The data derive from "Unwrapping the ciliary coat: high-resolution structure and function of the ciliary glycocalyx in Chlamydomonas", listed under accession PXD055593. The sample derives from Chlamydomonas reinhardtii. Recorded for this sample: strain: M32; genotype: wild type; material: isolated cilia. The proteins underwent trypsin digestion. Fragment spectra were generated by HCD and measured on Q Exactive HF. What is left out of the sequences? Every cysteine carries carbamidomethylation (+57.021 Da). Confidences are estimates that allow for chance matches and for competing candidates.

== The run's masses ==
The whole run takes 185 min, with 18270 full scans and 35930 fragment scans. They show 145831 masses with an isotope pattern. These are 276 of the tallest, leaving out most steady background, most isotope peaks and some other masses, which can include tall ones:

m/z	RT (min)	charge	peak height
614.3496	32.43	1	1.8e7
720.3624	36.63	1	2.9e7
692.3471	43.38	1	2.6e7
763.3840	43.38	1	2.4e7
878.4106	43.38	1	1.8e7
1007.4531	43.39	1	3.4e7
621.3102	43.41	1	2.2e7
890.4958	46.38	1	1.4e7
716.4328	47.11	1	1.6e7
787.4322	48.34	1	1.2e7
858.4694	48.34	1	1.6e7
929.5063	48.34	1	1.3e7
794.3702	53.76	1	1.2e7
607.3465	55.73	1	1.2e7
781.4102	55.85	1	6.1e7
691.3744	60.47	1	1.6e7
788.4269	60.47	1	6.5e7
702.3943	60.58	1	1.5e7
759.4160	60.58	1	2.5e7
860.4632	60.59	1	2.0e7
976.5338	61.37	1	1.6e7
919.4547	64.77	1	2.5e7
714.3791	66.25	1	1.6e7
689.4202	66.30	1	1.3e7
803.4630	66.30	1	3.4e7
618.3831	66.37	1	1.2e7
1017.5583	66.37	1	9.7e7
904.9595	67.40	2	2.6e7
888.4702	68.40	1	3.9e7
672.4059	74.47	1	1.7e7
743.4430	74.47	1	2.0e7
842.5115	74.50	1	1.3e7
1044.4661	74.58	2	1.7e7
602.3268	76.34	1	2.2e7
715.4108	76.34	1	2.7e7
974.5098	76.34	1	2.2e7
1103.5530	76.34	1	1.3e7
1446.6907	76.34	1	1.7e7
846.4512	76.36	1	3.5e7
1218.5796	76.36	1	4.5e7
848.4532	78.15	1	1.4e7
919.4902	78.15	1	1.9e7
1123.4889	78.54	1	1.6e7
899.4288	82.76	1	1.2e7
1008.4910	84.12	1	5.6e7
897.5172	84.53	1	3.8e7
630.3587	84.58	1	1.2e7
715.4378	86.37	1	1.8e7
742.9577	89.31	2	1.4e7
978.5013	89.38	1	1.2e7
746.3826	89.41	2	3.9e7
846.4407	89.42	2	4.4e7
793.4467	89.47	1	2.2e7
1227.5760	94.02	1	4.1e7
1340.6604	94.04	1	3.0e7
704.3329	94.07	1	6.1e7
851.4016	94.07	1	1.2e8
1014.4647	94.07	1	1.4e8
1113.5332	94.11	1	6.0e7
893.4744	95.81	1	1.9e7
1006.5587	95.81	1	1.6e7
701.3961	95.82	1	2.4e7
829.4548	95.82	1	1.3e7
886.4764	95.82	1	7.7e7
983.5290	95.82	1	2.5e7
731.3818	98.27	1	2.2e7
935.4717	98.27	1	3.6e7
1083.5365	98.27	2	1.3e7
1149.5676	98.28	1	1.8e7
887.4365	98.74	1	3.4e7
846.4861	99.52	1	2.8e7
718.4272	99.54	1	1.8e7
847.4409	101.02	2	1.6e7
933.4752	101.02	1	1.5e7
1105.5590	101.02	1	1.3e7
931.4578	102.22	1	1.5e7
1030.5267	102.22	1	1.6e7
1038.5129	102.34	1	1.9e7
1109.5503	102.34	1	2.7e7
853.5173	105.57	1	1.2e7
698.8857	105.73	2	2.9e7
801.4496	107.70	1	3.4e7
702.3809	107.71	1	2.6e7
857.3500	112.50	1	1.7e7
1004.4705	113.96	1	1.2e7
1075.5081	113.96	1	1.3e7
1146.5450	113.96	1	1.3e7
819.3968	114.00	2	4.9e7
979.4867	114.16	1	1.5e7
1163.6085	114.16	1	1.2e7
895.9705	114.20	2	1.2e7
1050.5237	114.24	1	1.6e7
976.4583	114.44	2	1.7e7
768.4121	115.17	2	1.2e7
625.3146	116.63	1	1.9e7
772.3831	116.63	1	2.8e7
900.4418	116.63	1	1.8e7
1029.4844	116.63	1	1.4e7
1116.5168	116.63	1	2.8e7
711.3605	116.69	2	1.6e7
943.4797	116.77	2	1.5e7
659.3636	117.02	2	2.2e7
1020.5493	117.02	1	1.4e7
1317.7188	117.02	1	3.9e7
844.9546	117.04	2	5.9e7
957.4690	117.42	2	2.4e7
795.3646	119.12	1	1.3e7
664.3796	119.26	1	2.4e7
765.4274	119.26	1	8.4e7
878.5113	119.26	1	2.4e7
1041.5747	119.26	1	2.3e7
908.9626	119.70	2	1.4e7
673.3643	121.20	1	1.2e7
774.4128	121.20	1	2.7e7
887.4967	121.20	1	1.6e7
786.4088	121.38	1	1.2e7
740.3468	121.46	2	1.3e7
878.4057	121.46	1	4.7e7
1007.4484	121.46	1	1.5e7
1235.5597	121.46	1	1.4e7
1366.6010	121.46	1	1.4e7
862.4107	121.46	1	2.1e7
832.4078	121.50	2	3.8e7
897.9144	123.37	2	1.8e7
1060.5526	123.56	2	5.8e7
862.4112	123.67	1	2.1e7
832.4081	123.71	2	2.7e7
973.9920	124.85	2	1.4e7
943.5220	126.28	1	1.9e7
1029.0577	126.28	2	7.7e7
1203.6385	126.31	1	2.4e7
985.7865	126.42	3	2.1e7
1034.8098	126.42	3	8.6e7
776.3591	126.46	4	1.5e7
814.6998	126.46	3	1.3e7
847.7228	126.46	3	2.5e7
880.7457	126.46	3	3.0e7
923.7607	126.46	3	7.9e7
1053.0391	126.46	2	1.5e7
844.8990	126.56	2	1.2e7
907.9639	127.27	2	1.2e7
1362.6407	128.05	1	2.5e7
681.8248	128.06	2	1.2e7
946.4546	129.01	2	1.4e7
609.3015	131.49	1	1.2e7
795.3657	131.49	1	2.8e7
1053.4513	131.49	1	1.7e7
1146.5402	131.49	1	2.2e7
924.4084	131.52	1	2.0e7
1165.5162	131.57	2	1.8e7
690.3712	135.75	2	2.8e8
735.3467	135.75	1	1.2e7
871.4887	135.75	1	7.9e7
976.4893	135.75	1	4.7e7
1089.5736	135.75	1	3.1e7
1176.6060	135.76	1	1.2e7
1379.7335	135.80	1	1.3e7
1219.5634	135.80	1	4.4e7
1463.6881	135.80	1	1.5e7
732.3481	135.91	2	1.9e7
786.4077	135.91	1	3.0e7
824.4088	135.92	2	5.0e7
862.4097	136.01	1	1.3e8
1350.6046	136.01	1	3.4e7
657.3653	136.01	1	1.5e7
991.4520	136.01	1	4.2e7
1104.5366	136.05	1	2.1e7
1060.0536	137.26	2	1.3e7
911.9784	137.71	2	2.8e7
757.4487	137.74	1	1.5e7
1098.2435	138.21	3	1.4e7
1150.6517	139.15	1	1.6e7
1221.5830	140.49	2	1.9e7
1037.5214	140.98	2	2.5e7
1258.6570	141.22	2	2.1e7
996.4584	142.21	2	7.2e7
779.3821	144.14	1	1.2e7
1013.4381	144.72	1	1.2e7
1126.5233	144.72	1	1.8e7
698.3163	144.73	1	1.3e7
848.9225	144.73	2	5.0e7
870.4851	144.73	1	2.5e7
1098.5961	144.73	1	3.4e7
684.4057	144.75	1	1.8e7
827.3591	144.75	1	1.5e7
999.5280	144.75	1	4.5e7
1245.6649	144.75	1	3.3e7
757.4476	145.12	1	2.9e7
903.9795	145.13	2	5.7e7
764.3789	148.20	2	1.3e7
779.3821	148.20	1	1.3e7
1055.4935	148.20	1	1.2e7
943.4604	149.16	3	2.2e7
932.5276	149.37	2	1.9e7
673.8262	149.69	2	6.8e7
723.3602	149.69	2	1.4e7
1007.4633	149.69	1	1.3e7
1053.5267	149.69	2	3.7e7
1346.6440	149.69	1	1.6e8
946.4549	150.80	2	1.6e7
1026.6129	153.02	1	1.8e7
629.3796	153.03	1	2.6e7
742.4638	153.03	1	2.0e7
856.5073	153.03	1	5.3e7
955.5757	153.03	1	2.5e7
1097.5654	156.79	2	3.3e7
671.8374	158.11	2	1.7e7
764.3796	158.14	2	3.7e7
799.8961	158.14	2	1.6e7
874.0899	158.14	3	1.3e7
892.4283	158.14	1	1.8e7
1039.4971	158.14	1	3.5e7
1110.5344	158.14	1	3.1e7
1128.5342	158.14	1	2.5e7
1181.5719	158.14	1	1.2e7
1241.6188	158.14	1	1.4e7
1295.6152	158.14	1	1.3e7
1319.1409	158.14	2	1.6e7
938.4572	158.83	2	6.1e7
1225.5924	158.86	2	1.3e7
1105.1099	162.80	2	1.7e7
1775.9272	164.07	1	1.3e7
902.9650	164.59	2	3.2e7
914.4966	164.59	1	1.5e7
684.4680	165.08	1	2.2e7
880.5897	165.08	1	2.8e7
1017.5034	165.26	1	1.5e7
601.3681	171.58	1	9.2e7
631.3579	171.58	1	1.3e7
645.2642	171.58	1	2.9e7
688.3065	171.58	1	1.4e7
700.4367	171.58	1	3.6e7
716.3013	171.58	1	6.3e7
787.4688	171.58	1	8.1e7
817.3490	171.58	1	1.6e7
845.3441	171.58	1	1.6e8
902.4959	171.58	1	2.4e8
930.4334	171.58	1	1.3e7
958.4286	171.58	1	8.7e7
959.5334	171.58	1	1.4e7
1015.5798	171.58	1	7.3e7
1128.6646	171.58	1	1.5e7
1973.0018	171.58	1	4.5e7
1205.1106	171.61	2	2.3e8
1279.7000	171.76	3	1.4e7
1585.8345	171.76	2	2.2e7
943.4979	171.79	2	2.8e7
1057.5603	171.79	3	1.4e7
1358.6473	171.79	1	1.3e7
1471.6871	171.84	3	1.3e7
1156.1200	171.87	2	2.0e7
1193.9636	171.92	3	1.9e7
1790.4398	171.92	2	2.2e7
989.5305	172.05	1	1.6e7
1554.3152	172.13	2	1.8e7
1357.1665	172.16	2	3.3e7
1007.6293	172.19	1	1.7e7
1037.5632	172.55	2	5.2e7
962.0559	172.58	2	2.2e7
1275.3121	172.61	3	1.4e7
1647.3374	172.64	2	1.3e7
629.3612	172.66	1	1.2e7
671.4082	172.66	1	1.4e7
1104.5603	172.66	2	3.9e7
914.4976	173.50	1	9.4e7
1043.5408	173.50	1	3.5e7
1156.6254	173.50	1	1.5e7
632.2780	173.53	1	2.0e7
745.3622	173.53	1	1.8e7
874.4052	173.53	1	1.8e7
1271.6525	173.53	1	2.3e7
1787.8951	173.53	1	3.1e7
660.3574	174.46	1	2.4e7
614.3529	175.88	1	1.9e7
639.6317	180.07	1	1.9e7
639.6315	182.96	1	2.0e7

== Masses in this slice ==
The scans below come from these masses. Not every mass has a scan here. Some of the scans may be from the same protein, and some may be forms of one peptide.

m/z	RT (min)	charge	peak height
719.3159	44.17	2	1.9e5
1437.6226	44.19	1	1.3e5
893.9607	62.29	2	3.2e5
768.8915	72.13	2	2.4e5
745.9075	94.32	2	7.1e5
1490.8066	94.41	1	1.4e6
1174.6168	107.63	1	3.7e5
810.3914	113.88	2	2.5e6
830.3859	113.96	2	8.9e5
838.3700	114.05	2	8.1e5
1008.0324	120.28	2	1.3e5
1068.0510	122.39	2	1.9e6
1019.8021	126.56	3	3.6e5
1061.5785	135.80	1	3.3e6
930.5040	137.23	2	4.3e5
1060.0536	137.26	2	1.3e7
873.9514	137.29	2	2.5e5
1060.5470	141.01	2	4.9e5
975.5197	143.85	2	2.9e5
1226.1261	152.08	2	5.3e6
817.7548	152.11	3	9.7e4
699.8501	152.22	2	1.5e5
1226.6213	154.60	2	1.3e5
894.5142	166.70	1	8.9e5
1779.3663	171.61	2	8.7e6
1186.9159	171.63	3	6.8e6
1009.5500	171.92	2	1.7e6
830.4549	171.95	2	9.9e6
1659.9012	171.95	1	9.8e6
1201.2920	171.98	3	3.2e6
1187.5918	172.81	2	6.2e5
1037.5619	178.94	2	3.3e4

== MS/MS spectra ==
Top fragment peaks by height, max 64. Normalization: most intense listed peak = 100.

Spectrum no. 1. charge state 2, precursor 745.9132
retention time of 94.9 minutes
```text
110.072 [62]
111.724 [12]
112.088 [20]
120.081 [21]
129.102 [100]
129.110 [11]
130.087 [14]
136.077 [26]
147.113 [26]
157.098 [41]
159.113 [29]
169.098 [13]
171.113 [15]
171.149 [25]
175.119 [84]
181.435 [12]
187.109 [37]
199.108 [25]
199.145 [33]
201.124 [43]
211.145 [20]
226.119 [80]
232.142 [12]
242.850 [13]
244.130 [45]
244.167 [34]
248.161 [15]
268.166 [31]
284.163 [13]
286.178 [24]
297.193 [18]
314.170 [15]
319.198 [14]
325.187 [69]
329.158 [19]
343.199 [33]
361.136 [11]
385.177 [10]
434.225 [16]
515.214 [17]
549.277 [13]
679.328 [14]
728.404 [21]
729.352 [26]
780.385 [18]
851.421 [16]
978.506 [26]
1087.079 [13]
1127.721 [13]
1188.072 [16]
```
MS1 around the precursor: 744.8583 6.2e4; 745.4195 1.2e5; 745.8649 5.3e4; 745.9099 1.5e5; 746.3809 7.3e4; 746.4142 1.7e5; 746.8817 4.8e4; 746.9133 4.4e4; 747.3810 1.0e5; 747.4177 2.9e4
Annotated peaks: a2 = 129.102, b3-H2O = 226.119, b4-H2O = 325.187, b3 = 244.130, b2 = 157.098, b4 = 343.199, internal VSV-H2O = 268.166, y1 = 147.113, internal VSV = 286.178, y9 = 851.421, y4 = 434.225, y2 = 248.161, y3 = 319.198, y1-NH3 = 130.087, y7 = 679.328, internal SSAD = 361.136
Call: GVSVVVVATSSADATK (very strong, 99%)

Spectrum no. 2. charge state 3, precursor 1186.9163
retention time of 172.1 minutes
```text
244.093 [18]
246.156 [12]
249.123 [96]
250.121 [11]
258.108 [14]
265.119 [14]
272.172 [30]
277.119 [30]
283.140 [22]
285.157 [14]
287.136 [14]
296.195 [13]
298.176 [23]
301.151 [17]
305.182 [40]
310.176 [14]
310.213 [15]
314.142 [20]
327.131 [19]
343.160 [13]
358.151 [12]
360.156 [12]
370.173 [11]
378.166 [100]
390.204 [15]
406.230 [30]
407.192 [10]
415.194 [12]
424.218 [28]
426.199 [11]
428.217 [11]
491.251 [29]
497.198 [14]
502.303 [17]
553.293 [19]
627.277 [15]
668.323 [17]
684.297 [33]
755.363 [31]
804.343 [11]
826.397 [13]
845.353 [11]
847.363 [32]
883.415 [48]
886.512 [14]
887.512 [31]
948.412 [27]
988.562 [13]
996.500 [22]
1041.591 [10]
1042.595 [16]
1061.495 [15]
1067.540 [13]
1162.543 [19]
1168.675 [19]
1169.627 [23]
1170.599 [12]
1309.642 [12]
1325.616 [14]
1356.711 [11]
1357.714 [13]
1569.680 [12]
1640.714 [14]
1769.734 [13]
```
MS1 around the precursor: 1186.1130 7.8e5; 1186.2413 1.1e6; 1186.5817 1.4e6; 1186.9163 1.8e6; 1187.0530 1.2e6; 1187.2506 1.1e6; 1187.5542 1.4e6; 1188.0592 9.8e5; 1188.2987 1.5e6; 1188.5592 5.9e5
Annotated peaks: y9 = 883.415, y3 = 305.182, y7 = 755.363, y4 = 406.230, b3-H2O = 283.140, y10 = 996.500, y5 = 553.293, internal AN(+0.98)G = 244.093, b3 = 301.151, y6 = 668.323, b7-NH3 = 627.277, internal ANT = 287.136, y11 = 1067.540, y8 = 826.397, internal N(+0.98)GAV = 343.160, b4 = 415.194, y13 = 1309.642, internal FTTG = 407.192
Call: TQANTGACSISSDAN(+0.98)GAVLTLTLNQALGASDFTTGK via the M+2 peak (moderate, 75%); alternatively TQANTGACSISSDANGAVLTLTLNQALGASDFTTGK via the M+3 peak (very weak, 15%)
A deamidated peptide is hard to tell from a heavier isotope of the unmodified one.

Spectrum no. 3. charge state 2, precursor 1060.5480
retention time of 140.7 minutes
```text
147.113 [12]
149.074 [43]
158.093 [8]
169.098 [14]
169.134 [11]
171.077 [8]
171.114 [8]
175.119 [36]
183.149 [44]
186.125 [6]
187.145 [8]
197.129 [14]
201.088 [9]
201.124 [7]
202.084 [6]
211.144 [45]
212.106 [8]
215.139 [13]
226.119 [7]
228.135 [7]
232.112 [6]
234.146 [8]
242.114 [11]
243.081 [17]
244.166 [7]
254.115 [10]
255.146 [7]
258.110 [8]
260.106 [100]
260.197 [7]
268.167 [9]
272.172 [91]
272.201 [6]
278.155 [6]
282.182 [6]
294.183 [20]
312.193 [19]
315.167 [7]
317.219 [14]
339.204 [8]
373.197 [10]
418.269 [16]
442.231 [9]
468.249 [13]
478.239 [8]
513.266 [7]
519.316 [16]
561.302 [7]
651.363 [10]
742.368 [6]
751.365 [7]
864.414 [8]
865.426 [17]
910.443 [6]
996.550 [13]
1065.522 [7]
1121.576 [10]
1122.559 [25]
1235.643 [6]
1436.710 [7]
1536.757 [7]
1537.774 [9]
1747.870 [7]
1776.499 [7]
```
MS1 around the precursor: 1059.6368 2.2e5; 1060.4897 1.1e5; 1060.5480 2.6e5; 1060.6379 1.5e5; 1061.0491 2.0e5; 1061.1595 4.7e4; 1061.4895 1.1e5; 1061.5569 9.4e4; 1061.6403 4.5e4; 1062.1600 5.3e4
Annotated peaks: b2 = 260.106, y11 = 1122.559, internal PLT-H2O = 294.183, internal PLT = 312.193, b2-NH3 = 243.081, y17-H2O 2+ = 865.426, y5 = 519.316, y4 = 418.269, y3 = 317.219, y1 = 147.113, b3 = 373.197, y15 = 1537.774, internal QLP = 339.204, y14 = 1436.710, y10 = 1065.522, internal SNL = 315.167, y17 = 1747.870, y2 = 260.197, internal PLTSN = 513.266, a2 = 232.112, y12 = 1235.643
Call: MQLPLTSNLGTVN(+0.98)CATTGIK (moderate, 70%)

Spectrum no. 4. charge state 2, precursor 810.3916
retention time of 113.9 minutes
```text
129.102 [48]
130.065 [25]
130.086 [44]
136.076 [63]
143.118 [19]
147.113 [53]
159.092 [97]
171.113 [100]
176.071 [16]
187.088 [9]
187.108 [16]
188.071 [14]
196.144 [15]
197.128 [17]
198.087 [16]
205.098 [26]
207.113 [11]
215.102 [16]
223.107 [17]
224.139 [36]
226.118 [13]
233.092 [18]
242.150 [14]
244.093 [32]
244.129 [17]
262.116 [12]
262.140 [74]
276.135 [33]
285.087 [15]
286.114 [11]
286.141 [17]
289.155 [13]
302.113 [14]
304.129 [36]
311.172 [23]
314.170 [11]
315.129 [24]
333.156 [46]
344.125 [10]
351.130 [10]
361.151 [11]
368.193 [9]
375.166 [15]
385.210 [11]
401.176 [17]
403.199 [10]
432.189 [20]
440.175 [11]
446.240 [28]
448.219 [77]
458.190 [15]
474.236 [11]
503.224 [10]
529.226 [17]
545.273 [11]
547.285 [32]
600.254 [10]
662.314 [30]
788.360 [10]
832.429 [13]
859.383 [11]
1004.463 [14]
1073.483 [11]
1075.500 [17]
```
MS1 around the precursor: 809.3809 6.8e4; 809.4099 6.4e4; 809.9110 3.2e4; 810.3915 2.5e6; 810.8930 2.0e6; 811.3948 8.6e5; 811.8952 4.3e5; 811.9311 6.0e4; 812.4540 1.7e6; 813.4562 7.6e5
Annotated peaks: b2 = 171.113, W immonium = 159.092, y3 = 448.219, y2 = 262.140, Y immonium = 136.076, y1 = 147.113, y1-H2O = 129.102, y1-NH3 = 130.086, internal AS(-18.01)Y = 304.129, b3-H2O = 224.139, y4 = 547.285, internal AGD = 244.093, y5 = 662.314, a5 = 446.240, internal S(-18.01)Y-CO = 205.098, internal AAGD = 315.129, b4 = 311.172, a2 = 143.118, internal S(-18.01)Y = 233.092, y10 = 1075.500, internal DAV = 286.141, y2-H2O = 244.129, internal VD-CO = 187.108, internal VD = 215.102, internal GAS(-18.01) = 198.087, internal AS(-18.01)YA = 375.166, y9 = 1004.463, internal WD = 302.113, b3 = 242.150, y7 = 832.429, b12 = 1073.483, b6 = 545.273, internal AVDV = 385.210, b10 = 859.383, internal VDV = 314.170, b5 = 474.236, internal GAS(-18.01)Y = 361.151, b9 = 788.360
Call: LGAS(-18.01)YAAGDAVDVWDK (strong, 85%)

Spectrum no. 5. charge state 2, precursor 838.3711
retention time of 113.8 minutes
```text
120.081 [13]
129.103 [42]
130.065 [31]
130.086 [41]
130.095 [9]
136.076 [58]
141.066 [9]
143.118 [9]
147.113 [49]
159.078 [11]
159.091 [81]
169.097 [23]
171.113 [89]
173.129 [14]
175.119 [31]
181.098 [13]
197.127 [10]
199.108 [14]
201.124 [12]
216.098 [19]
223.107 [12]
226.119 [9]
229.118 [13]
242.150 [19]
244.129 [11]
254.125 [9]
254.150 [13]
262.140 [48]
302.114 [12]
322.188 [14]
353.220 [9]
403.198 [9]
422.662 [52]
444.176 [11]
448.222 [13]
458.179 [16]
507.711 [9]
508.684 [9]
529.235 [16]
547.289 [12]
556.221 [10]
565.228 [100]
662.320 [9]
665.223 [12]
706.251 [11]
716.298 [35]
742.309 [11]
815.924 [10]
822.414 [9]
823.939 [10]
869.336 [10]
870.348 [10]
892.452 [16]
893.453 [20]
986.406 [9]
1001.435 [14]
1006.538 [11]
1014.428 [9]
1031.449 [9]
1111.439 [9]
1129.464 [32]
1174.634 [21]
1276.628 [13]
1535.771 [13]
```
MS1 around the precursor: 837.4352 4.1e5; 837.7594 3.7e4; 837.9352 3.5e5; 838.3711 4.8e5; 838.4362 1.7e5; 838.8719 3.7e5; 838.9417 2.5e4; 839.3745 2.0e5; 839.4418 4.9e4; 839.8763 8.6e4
Annotated peaks: b2 = 171.113, W immonium = 159.091, Y immonium = 136.076, y1 = 147.113, y2 = 262.140, y1-H2O = 129.103, y1-NH3 = 130.086, b12 = 1129.464, b3 = 242.150, internal GAS = 216.098, y3 = 448.222, y4 = 547.289, y2-H2O = 244.129, b11 = 1014.428, b12-H2O = 1111.439, a2 = 143.118, y5 = 662.320
Call: LGASYAAGDAVDVWDK, carrying a calcium ion in place of two protons (+37.947 Da) at an undetermined site (weak, 40%)

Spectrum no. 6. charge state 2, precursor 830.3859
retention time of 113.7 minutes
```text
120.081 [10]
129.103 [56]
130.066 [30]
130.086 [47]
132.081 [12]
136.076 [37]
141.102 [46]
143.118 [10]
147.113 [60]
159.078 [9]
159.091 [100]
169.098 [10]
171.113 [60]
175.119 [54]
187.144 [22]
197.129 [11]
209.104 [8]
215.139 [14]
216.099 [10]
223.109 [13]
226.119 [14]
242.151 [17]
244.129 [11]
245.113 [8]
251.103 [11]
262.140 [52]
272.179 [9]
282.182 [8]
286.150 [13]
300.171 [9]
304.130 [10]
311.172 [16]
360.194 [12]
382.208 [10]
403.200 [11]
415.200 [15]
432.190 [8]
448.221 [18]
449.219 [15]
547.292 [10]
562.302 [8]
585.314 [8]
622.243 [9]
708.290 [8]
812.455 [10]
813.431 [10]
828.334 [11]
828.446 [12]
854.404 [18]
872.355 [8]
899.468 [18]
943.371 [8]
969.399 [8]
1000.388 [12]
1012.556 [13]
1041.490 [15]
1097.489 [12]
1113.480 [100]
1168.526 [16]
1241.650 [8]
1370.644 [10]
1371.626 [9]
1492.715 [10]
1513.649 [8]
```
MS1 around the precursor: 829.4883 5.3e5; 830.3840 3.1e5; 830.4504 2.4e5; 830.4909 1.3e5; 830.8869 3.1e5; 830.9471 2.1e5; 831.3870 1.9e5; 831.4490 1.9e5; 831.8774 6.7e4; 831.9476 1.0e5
Against scan 4, the neutral mass is about 39.99 Da heavier. Recurring here: that scan's b2, b3, y1, y2, y3 and y4. Shifted by that mass: scan 4's b12 to 1113.480.
Annotated peaks: W immonium = 159.091, b12 = 1113.480, b2 = 171.113, y1 = 147.113, y1-H2O = 129.103, y2 = 262.140, y1-NH3 = 130.086, Y immonium = 136.076, y3 = 448.221, y7 = 854.404, b3 = 242.151, y11 = 1168.526, b4-H2O = 311.172, internal SY-CO = 223.109, y10 = 1097.489, y2-H2O = 244.129, internal SY = 251.103, internal GAS = 216.099, y4 = 547.292, a2 = 143.118, internal AS = 159.078, y2-NH3 = 245.113, b15 = 1513.649
Call: LGASYAAGDAVDVWDK with a sodium ion in place of a proton (+21.982 Da) (unlocalised) (strong, 90%)

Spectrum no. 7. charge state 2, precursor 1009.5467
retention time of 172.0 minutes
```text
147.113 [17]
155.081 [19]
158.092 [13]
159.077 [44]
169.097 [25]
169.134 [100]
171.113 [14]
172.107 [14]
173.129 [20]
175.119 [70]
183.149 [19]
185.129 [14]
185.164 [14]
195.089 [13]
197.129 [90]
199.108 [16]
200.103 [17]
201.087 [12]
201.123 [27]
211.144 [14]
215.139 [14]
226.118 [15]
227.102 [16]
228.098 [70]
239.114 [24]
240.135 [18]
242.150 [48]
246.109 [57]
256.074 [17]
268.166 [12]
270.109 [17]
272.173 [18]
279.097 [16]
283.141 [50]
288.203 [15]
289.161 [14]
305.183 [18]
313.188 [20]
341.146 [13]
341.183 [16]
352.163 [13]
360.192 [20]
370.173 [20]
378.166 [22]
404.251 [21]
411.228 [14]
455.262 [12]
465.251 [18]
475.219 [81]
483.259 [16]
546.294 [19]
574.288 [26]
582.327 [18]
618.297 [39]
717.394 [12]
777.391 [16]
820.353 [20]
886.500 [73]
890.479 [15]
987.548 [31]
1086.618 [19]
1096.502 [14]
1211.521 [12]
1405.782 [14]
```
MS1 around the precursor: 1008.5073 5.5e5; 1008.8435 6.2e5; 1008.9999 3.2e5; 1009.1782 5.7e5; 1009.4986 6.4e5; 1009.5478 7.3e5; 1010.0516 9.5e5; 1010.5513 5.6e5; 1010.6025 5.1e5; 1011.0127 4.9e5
Annotated peaks: internal PVYD = 475.219, y9 = 886.500, b3-H2O = 228.098, b3 = 246.109, internal PGQ = 283.141, b2 = 159.077, y10 = 987.548, y2-NH3 = 201.123, internal PVYDV = 574.288, internal VYD = 378.166, y4 = 404.251, internal PGQS = 370.173, internal PVY = 360.192, y11 = 1086.618, internal PGQSIV = 582.327, y3 = 305.183, y1 = 147.113, internal PGQSI = 483.259, b4-H2O = 341.183
Call: TGSIPVYDVVTPGQSIVSAK (strong, 90%)

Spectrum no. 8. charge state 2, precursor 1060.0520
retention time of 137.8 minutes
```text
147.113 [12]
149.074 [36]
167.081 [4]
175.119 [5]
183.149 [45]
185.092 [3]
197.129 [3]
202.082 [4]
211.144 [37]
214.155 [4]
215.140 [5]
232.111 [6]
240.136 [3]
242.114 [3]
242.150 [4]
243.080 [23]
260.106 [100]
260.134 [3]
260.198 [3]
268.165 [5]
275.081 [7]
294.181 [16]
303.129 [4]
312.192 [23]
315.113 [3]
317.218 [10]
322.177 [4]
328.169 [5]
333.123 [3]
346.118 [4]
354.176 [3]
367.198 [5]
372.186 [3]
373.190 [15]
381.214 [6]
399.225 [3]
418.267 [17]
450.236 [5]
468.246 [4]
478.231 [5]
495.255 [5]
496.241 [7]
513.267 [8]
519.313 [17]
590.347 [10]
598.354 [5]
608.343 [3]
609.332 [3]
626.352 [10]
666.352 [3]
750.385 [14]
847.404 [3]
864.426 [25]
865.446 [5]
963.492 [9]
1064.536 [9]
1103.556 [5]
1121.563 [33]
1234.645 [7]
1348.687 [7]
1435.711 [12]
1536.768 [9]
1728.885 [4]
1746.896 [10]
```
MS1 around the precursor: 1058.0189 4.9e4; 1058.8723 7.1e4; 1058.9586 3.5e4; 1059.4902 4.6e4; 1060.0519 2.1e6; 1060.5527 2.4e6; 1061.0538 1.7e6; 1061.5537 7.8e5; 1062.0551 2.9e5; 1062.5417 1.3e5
Annotated peaks: b2 = 260.106, internal LP-CO = 183.149, internal LP = 211.144, y11 = 1121.563, y8 = 864.426, b2-NH3 = 243.080, internal PLT = 312.192, y5 = 519.313, y4 = 418.267, internal PLT-H2O = 294.181, b3 = 373.190, y7 = 750.385, y14 = 1435.711, y1 = 147.113, y3 = 317.218, y6 = 590.347, internal PLTSNL = 626.352, y17 = 1746.896, y15 = 1536.768, y9 = 963.492, y10 = 1064.536, internal PLTSN = 513.267, y12 = 1234.645, y13 = 1348.687, internal NC = 275.081, a2 = 232.111, y17-NH3 2+ = 865.446, internal LT = 215.140, y11-H2O = 1103.556, internal TSN = 303.129, internal QL-CO = 214.155, internal NCA = 346.118, internal QL = 242.150, y17-H2O = 1728.885, internal SN = 202.082, internal CAT = 333.123, internal PLTS = 399.225, internal LT-H2O = 197.129, internal SNLG = 372.186, y8-NH3 = 847.404, y2 = 260.198, internal CAT-H2O = 315.113
Call: MQLPLTSNLGTVNCATTGIK (very strong, 99%)

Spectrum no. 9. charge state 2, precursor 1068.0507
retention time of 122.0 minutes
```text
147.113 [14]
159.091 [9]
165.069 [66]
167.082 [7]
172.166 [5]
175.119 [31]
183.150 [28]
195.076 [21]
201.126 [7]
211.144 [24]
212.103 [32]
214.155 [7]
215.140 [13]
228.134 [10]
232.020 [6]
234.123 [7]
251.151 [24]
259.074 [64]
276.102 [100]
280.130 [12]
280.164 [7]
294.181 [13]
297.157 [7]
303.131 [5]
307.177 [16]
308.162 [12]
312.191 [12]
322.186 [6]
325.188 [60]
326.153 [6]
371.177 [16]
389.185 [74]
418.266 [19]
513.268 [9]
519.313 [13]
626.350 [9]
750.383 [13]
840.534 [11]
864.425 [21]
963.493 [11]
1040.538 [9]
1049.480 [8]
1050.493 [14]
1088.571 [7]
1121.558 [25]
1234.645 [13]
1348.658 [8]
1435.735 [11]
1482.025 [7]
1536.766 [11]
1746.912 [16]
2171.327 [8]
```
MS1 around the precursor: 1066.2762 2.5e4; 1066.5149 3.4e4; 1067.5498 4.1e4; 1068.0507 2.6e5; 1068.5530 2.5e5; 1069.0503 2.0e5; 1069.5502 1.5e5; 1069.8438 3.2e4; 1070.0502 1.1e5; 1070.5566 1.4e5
Relative to scan 8, the neutral mass is about 16.00 Da heavier. Shared peaks include scan 8's y7, y8, y9, y11, y12, y14, y15 and y17. Shifted by that mass: scan 8's b2 to 276.102, b3 to 389.185.
Annotated peaks: b2 = 276.102, b3 = 389.185, b2-NH3 = 259.074, b3-CH4SO = 325.188, b2-CH4SO = 212.103, internal LP-CO = 183.150, y11 = 1121.558, internal LP = 211.144, y8 = 864.425, y4 = 418.266, y17 = 1746.912, b3-H2O = 371.177, y1 = 147.113, y5 = 519.313, y12 = 1234.645, y7 = 750.383, internal LT = 215.140, internal PLT-H2O = 294.181, internal PLT = 312.191, y15 = 1536.766, y14 = 1435.735, y9 = 963.493, internal NL = 228.134, internal PLTSNL = 626.350, internal PLTSN = 513.268, internal TSN = 303.131
Call: M(+15.99)QLPLTSNLGTVNCATTGIK (very strong, 99%)

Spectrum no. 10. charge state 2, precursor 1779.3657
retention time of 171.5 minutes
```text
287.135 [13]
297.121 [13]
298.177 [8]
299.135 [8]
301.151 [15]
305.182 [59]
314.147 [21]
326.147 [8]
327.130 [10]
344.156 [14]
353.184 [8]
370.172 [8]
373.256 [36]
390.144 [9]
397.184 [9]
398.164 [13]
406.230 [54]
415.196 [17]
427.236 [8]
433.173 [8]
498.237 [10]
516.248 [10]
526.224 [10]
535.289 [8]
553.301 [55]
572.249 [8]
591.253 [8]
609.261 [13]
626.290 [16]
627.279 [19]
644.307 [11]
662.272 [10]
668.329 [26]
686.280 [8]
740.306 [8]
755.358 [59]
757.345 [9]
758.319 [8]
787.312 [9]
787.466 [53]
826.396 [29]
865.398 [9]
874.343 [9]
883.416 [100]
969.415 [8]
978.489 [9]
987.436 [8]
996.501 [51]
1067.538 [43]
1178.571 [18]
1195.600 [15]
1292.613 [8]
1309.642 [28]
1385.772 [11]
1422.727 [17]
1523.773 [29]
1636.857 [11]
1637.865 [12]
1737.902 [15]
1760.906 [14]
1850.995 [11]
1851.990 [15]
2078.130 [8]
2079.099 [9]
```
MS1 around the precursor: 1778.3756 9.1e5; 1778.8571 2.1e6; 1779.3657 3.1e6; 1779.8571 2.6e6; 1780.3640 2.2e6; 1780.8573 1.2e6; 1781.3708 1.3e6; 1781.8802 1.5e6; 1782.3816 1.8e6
Annotated peaks: y9 = 883.416, y7 = 755.358, y3 = 305.182, y5 = 553.301, y4 = 406.230, y10 = 996.501, y11 = 1067.538, y8 = 826.396, y15 = 1523.773, y13 = 1309.642, y6 = 668.329, internal QAN = 314.147, b7-NH3 = 627.279, y12-NH3 = 1178.571, b4 = 415.196, y14 = 1422.727, b7-H2O = 626.290, y18 13C = 1851.990, y17 = 1737.902, y12 = 1195.600, b3 = 301.151, internal ANTG = 344.156, internal ANT = 287.135, b4-NH3 = 398.164, y16 13C = 1637.865, b7 = 644.307, y18 = 1850.995, y16 = 1636.857, b5-H2O = 498.237, b5 = 516.248, b8-NH3 = 787.312, y9-H2O = 865.398, y10-H2O = 978.489, b4-H2O = 397.184, internal TGAC = 390.144, b9-NH3 = 874.343, y13-NH3 = 1292.613, y21 = 2078.130, y5-H2O = 535.289
Call: TQANTGACSISSDAN(+0.98)GAVLTLTLNQALGASDFTTGK via the M+1 peak (strong, 85%)

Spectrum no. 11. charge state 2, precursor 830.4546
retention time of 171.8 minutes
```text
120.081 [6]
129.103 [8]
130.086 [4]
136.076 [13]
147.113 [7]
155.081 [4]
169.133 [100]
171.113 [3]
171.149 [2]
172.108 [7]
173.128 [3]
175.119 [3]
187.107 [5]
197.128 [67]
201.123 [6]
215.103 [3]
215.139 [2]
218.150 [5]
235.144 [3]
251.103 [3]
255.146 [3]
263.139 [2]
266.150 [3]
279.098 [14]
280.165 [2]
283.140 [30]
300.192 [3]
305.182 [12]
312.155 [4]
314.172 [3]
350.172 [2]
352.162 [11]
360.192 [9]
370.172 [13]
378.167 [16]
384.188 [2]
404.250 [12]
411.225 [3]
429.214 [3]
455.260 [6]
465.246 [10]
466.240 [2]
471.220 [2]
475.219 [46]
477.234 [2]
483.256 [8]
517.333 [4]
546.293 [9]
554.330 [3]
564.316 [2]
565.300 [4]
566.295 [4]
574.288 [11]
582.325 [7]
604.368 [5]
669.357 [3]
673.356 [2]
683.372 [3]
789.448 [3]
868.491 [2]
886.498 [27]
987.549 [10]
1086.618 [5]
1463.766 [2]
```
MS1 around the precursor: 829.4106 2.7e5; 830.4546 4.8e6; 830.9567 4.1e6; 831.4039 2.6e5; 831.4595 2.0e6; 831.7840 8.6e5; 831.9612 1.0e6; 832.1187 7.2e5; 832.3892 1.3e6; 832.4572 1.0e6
Against scan 7, the neutral mass is about 358.18 Da lighter. The two peak together, so the shorter may have broken off the longer in the ion source. Shared peaks include that scan's y1, y3, y4, y9, y10 and y11.
Annotated peaks: a2 = 169.133, b2 = 197.128, b4 = 475.219, internal PGQ = 283.140, y9 = 886.498, internal VYD = 378.167, internal YD = 279.098, Y immonium = 136.076, internal PGQS = 370.172, y3 = 305.182, y4 = 404.250, b5 = 574.288, y10 = 987.549, a5 = 546.293, b3 = 360.192, y1-H2O = 129.103, internal PGQSI = 483.256, y1 = 147.113, internal PGQSIV = 582.325, y2-NH3 = 201.123, y2 = 218.150, internal VS = 187.107, y11 = 1086.618, y6 = 604.368, y1-NH3 = 130.086, y5 = 517.333, internal PG = 155.081, y8 = 789.448, internal VY-CO = 235.144, internal VVT = 300.192, internal DVV = 314.172, internal YD-CO = 251.103, internal DV = 215.103, internal TPGQ = 384.188, b6 = 673.356, internal VYDV = 477.234, y9-H2O = 868.491, internal VY = 263.139, y14 = 1463.766
Call: PVYDVVTPGQSIVSAK (very strong, 99%)

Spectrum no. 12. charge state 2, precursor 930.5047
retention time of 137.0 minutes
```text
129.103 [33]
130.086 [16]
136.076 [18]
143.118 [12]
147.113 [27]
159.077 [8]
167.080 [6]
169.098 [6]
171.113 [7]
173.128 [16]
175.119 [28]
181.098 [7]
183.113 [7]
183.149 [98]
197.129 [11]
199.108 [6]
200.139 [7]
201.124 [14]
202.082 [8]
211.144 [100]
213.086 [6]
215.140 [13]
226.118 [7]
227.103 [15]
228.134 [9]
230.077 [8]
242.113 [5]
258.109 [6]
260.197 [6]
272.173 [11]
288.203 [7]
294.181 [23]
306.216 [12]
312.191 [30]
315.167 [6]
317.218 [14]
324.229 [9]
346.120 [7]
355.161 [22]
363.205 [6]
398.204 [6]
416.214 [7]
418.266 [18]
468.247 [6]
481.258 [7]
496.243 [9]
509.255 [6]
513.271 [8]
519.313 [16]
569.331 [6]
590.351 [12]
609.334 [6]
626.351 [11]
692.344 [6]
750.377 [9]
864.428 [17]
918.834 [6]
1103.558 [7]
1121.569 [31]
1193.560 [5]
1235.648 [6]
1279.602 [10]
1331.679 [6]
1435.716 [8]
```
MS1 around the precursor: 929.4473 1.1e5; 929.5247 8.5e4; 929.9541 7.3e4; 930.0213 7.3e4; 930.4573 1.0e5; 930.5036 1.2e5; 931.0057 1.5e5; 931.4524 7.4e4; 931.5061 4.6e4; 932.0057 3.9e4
Against scan 8, the neutral mass is about 259.09 Da lighter. Shared peaks include that scan's y3, y4, y5, y6, y7, y8, y11 and y14.
Annotated peaks: b2 = 211.144, a2 = 183.149, y1-H2O = 129.103, y11 = 1121.569, internal PLT = 312.191, y1 = 147.113, internal PLT-H2O = 294.181, y4 = 418.266, y8 = 864.428, y5 = 519.313, y1-NH3 = 130.086, internal TV-CO = 173.128, y3 = 317.218, internal TV = 201.124, internal LT = 215.140, b3-H2O = 306.216, y6 = 590.351, internal LG-CO = 143.118, internal LT-H2O = 197.129, b6 = 626.351, y7 = 750.377, internal NL = 228.134, b3 = 324.229, y14 = 1435.716, internal GT = 159.077, internal SN = 202.082, internal LTSN = 416.214, internal NL-CO = 200.139, internal LG = 171.113, internal NCA = 346.120, internal TV-H2O = 183.113, y11-H2O = 1103.558, internal SNL = 315.167, y2 = 260.197
Call: LPLTSNLGTVNCATTGIK (very strong, 99%)

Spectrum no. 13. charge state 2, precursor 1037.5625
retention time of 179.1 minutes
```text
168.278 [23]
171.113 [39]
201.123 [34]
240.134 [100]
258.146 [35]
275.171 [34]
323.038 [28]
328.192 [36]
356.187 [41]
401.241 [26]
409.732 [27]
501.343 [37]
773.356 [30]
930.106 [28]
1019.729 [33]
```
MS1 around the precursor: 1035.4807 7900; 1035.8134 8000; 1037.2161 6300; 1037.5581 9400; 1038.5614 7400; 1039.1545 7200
Annotated peaks: b3-H2O = 240.134, b2 = 171.113, y5 = 501.343, b3 = 258.146, internal SL = 201.123, y3 = 275.171
Call: VASLTDVECADVLTVLLAGK (weak, 60%)

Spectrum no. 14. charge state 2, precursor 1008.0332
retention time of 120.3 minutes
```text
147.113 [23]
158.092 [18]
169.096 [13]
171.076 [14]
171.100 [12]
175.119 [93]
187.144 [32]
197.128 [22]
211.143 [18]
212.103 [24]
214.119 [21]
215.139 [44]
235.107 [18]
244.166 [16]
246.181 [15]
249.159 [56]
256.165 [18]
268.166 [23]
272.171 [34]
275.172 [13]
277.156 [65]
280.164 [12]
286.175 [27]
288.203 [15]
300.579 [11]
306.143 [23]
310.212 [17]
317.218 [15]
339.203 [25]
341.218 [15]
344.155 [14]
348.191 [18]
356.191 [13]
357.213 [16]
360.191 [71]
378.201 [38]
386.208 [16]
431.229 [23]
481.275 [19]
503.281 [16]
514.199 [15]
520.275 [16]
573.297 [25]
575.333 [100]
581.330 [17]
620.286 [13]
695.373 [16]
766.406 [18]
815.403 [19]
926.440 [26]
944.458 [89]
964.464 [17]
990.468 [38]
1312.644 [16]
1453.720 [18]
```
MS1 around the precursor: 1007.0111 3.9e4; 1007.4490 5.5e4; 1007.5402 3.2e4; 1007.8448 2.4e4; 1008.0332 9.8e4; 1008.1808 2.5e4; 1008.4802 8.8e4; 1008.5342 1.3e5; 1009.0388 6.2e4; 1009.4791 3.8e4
Annotated peaks: b3-H2O = 360.191, b2 = 277.156, a2 = 249.159, b3 = 378.201, internal TLA = 286.175, y1 = 147.113, internal TLA-H2O = 268.166, internal AAA = 214.119, internal LAA = 256.165, y15 = 1453.720, y7 = 766.406, y5 = 581.330, y9-NH3 = 964.464, internal TLAA = 357.213, y6 = 695.373, y2 = 246.181, y3 = 317.218
Call: YLTLAAAAASTTNANTYAVK (strong, 90%)

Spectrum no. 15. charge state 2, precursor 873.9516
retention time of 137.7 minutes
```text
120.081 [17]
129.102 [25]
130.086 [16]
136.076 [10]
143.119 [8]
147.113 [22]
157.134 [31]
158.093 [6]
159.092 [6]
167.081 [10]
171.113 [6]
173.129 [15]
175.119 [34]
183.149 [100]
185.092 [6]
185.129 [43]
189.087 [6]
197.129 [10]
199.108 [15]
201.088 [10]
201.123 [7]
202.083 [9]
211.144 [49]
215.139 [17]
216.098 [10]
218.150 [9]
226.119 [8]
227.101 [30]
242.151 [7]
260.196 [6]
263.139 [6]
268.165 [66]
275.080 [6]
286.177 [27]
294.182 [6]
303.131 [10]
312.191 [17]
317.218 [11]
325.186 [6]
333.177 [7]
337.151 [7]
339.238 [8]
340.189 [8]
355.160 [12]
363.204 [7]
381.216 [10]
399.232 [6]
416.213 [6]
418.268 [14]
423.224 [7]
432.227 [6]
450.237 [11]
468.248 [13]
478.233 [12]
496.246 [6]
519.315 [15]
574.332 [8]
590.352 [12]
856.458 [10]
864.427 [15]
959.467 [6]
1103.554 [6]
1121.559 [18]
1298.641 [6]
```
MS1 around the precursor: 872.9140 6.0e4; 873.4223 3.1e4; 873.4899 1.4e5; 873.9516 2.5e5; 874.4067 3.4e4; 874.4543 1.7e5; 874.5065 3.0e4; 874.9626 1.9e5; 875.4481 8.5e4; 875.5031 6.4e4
Relative to scan 12, this peptide measures about 113.11 Da lighter. Shared peaks include that scan's y1, y2, y3, y4, y5, y6, y8 and y11.
Annotated peaks: a2 = 183.149, b2 = 211.144, y1-H2O = 129.102, y1 = 147.113, y11 = 1121.559, b3 = 312.191, y1-NH3 = 130.086, y8 = 864.427, y5 = 519.315, y4 = 418.268, y6 = 590.352, y3 = 317.218, internal TSN = 303.131, b4-H2O = 381.216, b3-H2O = 294.182, b5-NH3 = 496.246, y2 = 260.196, y11-H2O = 1103.554, internal LTSN = 416.213
Call: PLTSNLGTVNCATTGIK (strong, 90%)

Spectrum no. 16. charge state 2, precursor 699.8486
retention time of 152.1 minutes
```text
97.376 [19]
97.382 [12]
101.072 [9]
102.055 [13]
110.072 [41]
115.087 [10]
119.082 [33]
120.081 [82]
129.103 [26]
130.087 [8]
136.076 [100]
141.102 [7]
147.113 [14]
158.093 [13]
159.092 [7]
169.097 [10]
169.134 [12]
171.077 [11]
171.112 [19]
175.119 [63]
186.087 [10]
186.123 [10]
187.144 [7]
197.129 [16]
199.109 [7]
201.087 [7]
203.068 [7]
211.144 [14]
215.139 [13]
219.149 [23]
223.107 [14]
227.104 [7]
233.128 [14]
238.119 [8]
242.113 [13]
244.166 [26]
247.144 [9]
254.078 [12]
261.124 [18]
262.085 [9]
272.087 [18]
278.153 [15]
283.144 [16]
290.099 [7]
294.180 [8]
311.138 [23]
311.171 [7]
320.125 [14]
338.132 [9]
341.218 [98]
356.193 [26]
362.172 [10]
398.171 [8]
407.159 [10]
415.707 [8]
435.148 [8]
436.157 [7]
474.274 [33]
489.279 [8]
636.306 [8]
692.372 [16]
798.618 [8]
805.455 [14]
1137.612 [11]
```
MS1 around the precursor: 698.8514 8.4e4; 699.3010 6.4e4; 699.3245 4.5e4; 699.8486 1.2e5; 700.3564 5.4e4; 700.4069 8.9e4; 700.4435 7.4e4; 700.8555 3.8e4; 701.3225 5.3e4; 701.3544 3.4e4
Annotated peaks: F immonium = 120.081, y1 = 175.119, y3-NH3 = 356.193, y6 = 692.372, y7 = 805.455, y1-NH3 = 158.093, y10 = 1137.612, b2 = 262.085
Call: TCANFLAFTPTR (moderate, 75%)

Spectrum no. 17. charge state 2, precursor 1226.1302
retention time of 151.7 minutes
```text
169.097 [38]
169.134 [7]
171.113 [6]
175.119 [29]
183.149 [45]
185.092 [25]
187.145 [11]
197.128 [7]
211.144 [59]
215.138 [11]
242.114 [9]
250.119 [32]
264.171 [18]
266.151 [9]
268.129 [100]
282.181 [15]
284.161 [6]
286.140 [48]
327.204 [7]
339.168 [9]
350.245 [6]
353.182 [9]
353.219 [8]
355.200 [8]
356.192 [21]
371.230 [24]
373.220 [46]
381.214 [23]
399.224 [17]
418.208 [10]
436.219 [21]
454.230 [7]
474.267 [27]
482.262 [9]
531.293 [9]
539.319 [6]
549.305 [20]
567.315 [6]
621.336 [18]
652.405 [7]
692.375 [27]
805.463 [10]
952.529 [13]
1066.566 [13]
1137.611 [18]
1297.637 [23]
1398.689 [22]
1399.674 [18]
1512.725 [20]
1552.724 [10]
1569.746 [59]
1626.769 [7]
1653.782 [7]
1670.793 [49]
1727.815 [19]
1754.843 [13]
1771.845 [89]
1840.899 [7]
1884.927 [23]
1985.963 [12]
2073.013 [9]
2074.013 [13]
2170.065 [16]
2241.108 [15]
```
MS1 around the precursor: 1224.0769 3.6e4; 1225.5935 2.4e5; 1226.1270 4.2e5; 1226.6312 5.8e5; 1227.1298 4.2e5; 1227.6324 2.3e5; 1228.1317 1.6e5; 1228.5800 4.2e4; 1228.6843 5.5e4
Annotated peaks: internal PST-H2O = 268.129, y16 = 1771.845, y14 = 1569.746, b2 = 211.144, y15 = 1670.793, internal PST = 286.140, y3 = 373.220, a2 = 183.149, internal PA = 169.097, y1 = 175.119, y6 = 692.375, y4 = 474.267, internal PS = 185.092, y17 = 1884.927, y11 = 1297.637, y12 = 1398.689, y3-NH3 = 356.192, b6-H2O = 549.305, y13 = 1512.725, y5 = 621.336, y10 = 1137.611, b3-H2O = 264.171, internal PSTI = 399.224, y20 = 2170.065, y21 = 2241.108, b3 = 282.181, y9 = 1066.566, y19 13C = 2074.013, y8 = 952.529, y18 = 1985.963, internal TI-CO = 187.145, internal TI = 215.138, y7 = 805.463, y14-NH3 = 1552.724, internal PAPS = 353.182, y19 = 2073.013, internal PAP = 266.151, internal PAPST = 454.230, y15-NH3 = 1653.782, internal TI-H2O = 197.128, b6 = 567.315, a6 = 539.319
Call: LPAPSTITTGNTCANFLAFTPTR (very strong, 99%)

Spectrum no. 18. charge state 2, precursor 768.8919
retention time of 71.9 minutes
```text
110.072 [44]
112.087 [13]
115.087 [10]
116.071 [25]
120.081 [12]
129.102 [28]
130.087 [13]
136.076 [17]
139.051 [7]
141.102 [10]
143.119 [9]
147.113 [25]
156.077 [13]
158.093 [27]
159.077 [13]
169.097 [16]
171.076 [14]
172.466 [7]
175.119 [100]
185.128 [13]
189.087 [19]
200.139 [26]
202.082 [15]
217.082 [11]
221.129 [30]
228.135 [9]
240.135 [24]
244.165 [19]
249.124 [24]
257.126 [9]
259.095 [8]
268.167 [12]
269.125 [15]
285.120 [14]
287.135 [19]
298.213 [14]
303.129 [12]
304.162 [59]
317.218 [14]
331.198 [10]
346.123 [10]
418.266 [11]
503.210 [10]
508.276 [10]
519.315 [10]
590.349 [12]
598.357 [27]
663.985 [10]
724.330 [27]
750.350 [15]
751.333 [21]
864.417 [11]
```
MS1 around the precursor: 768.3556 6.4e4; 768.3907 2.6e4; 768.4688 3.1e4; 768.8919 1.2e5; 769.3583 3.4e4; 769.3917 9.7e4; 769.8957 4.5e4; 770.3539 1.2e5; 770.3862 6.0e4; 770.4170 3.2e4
Against scan 15, this peptide measures about 210.12 Da lighter. Shared peaks include that scan's y1, y3, y4, y5, y6 and y8.
Annotated peaks: y1-H2O = 129.102, y1 = 147.113, b2 = 189.087, y3 = 317.218, b2-H2O = 171.076, b3-H2O = 285.120, y1-NH3 = 130.087, y6 = 590.349, b3 = 303.129, y8 = 864.417, y4 = 418.266, y5 = 519.315
Call: TSNLGTVNCATTGIK (very strong, 99%)

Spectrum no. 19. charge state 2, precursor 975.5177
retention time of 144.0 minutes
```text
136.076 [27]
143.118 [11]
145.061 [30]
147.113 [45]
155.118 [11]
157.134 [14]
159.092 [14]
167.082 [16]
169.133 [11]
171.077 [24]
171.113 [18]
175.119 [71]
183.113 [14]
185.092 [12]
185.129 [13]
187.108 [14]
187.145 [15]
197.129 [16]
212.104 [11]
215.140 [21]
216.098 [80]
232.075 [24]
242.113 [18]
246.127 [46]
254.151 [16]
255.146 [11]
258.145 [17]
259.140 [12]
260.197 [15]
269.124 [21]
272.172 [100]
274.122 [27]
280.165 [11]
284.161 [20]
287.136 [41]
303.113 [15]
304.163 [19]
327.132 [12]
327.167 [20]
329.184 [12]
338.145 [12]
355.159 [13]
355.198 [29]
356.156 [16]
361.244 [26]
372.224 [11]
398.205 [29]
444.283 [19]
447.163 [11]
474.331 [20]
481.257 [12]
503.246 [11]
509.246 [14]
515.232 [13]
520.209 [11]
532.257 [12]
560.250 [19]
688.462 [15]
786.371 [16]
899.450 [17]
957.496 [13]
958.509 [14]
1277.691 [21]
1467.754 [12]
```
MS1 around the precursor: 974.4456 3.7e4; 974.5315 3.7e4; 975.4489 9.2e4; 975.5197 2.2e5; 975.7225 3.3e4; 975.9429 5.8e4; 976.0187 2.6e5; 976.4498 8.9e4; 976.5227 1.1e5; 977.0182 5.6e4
Annotated peaks: b3 = 216.098, y1 = 147.113, b4 = 287.136, b2 = 145.061, y3 = 361.244, b4-H2O = 269.124, y13 = 1277.691, y4 = 474.331, b6 = 560.250, y6 = 688.462, y2 = 260.197, internal AAC = 303.113, a4 = 259.140, a6 = 532.257, b5 = 447.163
Call: SGAACLLGTTSAGDTLLTIK (very strong, 99%)

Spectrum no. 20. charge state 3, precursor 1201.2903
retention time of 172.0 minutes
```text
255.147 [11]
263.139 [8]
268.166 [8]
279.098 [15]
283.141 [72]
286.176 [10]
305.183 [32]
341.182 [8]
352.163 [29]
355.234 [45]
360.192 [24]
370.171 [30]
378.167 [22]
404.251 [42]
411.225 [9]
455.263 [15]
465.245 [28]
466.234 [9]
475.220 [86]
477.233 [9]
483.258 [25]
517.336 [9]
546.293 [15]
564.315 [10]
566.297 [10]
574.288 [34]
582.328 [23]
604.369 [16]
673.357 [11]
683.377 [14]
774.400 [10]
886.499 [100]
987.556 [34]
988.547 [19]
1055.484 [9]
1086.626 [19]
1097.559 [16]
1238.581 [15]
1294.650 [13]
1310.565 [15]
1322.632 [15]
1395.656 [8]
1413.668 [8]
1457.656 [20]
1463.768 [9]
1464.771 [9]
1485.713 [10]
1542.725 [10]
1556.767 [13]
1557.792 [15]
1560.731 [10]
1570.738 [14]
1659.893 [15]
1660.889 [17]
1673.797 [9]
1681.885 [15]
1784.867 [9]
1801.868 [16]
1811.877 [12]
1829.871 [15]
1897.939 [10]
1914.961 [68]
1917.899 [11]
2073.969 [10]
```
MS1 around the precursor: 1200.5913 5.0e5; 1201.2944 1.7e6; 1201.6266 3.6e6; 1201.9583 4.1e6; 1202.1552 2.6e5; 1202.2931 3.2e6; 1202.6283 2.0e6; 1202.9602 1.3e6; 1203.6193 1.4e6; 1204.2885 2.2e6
Annotated peaks: y9 = 886.499, internal PVYD = 475.220, internal PGQ = 283.141, b3 = 355.234, y4 = 404.251, internal PVYDV = 574.288, y10 = 987.556, y3 = 305.183, internal NTGP = 370.171, internal PGQSI = 483.258, internal PVY = 360.192, internal PGQSIV = 582.328, internal VYD = 378.167, y11 = 1086.626, y16 13C = 1660.889, y6 = 604.369, a18 = 1801.868, b13 = 1322.632, y16 = 1659.893, b18 = 1829.871, a13 = 1294.650, b18-H2O = 1811.877, internal PVYDVV = 673.357, b14 = 1485.713, y14 13C = 1464.771, y14 = 1463.768, internal VYDV = 477.233, y5 = 517.336, b10 = 1055.484, internal GPL = 268.166
Call: LQLFGGSDNTGPLYVTGSIPVYDVVTPGQSIVSAK with a sodium ion in place of a proton (+21.982 Da); the site is not settled (weak, 40%)

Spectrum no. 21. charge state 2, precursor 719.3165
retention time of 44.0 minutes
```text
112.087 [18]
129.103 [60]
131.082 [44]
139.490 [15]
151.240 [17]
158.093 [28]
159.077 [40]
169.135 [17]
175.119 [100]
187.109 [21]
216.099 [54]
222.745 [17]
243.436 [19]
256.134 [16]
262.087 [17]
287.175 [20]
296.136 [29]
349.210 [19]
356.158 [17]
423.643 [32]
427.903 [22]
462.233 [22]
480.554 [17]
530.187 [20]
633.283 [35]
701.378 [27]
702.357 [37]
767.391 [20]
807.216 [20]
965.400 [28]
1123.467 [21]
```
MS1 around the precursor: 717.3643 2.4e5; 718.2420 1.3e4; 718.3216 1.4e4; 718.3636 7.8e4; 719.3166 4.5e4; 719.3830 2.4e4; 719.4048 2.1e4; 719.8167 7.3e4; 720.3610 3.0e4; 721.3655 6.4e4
Annotated peaks: y1 = 175.119, b3 = 216.099, a2 = 131.082, b2 = 159.077, y5 = 633.283, y1-NH3 = 158.093, y8 = 965.400, y10 = 1123.467, internal VS = 187.109, R-NH3 immonium = 112.087
Call: SAGVSACATPSNCR (strong, 90%)

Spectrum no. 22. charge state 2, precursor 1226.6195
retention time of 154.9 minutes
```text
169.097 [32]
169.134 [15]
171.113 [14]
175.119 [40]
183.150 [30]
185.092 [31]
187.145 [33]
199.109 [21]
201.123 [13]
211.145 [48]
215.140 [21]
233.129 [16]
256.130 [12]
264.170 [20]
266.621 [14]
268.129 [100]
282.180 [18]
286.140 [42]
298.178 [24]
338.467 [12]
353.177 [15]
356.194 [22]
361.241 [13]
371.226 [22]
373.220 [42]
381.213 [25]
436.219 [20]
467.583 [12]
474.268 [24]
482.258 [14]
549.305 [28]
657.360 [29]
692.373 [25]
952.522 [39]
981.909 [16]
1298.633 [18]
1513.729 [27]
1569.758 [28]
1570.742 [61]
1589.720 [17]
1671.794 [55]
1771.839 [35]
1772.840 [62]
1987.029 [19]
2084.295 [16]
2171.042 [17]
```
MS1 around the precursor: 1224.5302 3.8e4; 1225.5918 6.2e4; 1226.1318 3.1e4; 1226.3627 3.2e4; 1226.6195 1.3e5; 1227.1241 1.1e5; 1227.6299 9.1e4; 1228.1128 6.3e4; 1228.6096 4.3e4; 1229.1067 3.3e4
Relative to scan 17, the neutral mass is about 0.98 Da heavier. Shared peaks include scan 17's b2, b3, y1, y3, y4, y6 and y8. Shifted by that mass: scan 17's y11 to 1298.633, y13 to 1513.729, y14 to 1570.742, y15 to 1671.794, y16 to 1772.840.
Annotated peaks: internal PST-H2O = 268.129, y16 = 1772.840, y14 = 1570.742, y15 = 1671.794, b2 = 211.145, internal PST = 286.140, y3 = 373.220, y1 = 175.119, y8 = 952.522, internal TI-CO = 187.145, internal PA = 169.097, internal PS = 185.092, a2 = 183.150, b6-H2O = 549.305, y13 = 1513.729, y6 = 692.373, y4 = 474.268, y3-NH3 = 356.194, internal TP = 199.109, internal TI = 215.140, b3-H2O = 264.170, y11 = 1298.633, b3 = 282.180, y20 = 2171.042, internal TP-CO = 171.113, internal APS = 256.130
Call: LPAPSTITTGNTCAN(+0.98)FLAFTPTR (very strong, 98%)

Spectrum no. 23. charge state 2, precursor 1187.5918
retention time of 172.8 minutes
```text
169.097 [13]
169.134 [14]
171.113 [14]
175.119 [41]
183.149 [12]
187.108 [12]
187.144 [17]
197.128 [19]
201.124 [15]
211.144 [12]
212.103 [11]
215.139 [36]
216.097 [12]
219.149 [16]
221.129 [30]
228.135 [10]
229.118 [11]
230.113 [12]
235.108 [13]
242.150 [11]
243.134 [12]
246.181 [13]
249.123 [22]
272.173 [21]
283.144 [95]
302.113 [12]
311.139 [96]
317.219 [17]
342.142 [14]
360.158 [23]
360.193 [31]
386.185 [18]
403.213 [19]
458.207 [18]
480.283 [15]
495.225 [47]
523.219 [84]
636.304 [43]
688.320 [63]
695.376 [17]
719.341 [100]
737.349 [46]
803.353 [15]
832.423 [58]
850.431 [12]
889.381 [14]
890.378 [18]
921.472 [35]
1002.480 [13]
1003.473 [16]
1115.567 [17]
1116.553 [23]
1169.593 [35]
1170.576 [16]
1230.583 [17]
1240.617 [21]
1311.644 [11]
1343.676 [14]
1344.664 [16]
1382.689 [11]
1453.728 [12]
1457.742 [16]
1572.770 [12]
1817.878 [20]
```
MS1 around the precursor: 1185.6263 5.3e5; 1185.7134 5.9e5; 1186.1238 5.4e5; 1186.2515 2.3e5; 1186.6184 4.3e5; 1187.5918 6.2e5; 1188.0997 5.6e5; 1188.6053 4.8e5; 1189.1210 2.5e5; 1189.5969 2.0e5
Compared with scan 14, the neutral mass is about 359.12 Da heavier. Recurring here: that scan's y2, y3, y6 and y15.
Annotated peaks: b6-H2O = 719.341, b4 = 523.219, b7-H2O = 832.423, a4 = 495.225, b6 = 737.349, b5 = 636.304, b8 = 921.472, y11 = 1169.593, b3 = 360.158, y12 = 1240.617, y3 = 317.219, y6 = 695.376, y4 = 480.283, b3-H2O = 342.142, y2 = 246.181, y15 = 1453.728, internal AAS = 230.113, b7 = 850.431, y14 = 1382.689, internal AAS-H2O = 212.103, y13 = 1311.644
Call: (-17.03)-QTFYLTLAAAAASTTNANTYAVK (strong, 90%)

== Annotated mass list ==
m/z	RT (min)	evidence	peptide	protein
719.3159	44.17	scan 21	SAGVSACATPSNCR	Uncharacterized protein (A0A2K3DCH9)
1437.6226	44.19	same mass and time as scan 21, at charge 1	SAGVSACATPSNCR	Uncharacterized protein (A0A2K3DCH9)
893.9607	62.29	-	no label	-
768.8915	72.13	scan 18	TSNLGTVNCATTGIK	Uncharacterized protein (A0A2K3DCH9)
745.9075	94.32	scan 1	GVSVVVVATSSADATK	Uncharacterized protein (A0A2K3DCH9)
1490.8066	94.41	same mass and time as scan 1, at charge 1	GVSVVVVATSSADATK	Uncharacterized protein (A0A2K3DCH9)
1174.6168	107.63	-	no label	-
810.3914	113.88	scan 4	LGAS(-18.01)YAAGDAVDVWDK	Uncharacterized protein (A0A2K3DCH9)
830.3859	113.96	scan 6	LGASYAAGDAVDVWDK with a sodium ion in place of a proton (+21.982 Da); the site is not settled	Uncharacterized protein (A0A2K3DCH9)
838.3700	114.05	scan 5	LGASYAAGDAVDVWDK plus a calcium ion in place of two protons (+37.947 Da), site not determined (only a guess)	Uncharacterized protein (A0A2K3DCH9), if the peptide is right
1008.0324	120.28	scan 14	YLTLAAAAASTTNANTYAVK	Uncharacterized protein (A0A2K3DCH9)
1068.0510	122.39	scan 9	M(+15.99)QLPLTSNLGTVNCATTGIK	Uncharacterized protein (A0A2K3DCH9)
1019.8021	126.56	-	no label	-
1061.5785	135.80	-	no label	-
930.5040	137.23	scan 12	LPLTSNLGTVNCATTGIK	Uncharacterized protein (A0A2K3DCH9)
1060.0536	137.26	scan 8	MQLPLTSNLGTVNCATTGIK	Uncharacterized protein (A0A2K3DCH9)
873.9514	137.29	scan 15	PLTSNLGTVNCATTGIK	Uncharacterized protein (A0A2K3DCH9)
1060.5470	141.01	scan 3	MQLPLTSNLGTVN(+0.98)CATTGIK (uncertain)	Uncharacterized protein (A0A2K3DCH9), if the peptide is right
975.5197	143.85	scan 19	SGAACLLGTTSAGDTLLTIK	Uncharacterized protein (A0A2K3DCH9)
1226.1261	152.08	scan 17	LPAPSTITTGNTCANFLAFTPTR	Uncharacterized protein (A0A2K3DCH9)
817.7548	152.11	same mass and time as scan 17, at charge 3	LPAPSTITTGNTCANFLAFTPTR	Uncharacterized protein (A0A2K3DCH9)
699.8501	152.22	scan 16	TCANFLAFTPTR (uncertain)	Uncharacterized protein (A0A2K3DCH9), if the peptide is right
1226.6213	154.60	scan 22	LPAPSTITTGNTCAN(+0.98)FLAFTPTR	Uncharacterized protein (A0A2K3DCH9)
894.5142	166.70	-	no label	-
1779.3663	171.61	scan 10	TQANTGACSISSDAN(+0.98)GAVLTLTLNQALGASDFTTGK via the M+1 peak	Uncharacterized protein (A0A2K3DCH9)
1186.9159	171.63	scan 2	TQANTGACSISSDAN(+0.98)GAVLTLTLNQALGASDFTTGK via the M+2 peak (uncertain)	Uncharacterized protein (A0A2K3DCH9)
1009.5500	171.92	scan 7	TGSIPVYDVVTPGQSIVSAK	Uncharacterized protein (A0A2K3DCH9)
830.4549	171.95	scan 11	PVYDVVTPGQSIVSAK	Uncharacterized protein (A0A2K3DCH9)
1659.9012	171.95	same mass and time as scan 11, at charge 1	PVYDVVTPGQSIVSAK	Uncharacterized protein (A0A2K3DCH9)
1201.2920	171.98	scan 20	LQLFGGSDNTGPLYVTGSIPVYDVVTPGQSIVSAK, carrying a sodium ion in place of a proton (+21.982 Da) at an undetermined site (only a guess)	Uncharacterized protein (A0A2K3DCH9), if the peptide is right
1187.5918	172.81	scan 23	(-17.03)-QTFYLTLAAAAASTTNANTYAVK	Uncharacterized protein (A0A2K3DCH9)
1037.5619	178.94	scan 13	VASLTDVECADVLTVLLAGK (uncertain)	Uncharacterized protein (A0A2K3DCH9), if the peptide is right

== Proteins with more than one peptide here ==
- Scans 1, 2, 4, 6, 7, 8, 9, 10, 11, 12, 14, 15, 17, 18, 19, 21, 22 and 23: 14 peptides of Uncharacterized protein (CHLRE_09g392867v5, A0A2K3DCH9). These scans cover residues 2304-2326, 2380-2399, 2409-2460, 2476-2495, 2506-2528, 2643-2656 and 2660-2695 of its 4389 residues. Scans 3, 5, 13, 16 and 20 may belong here too.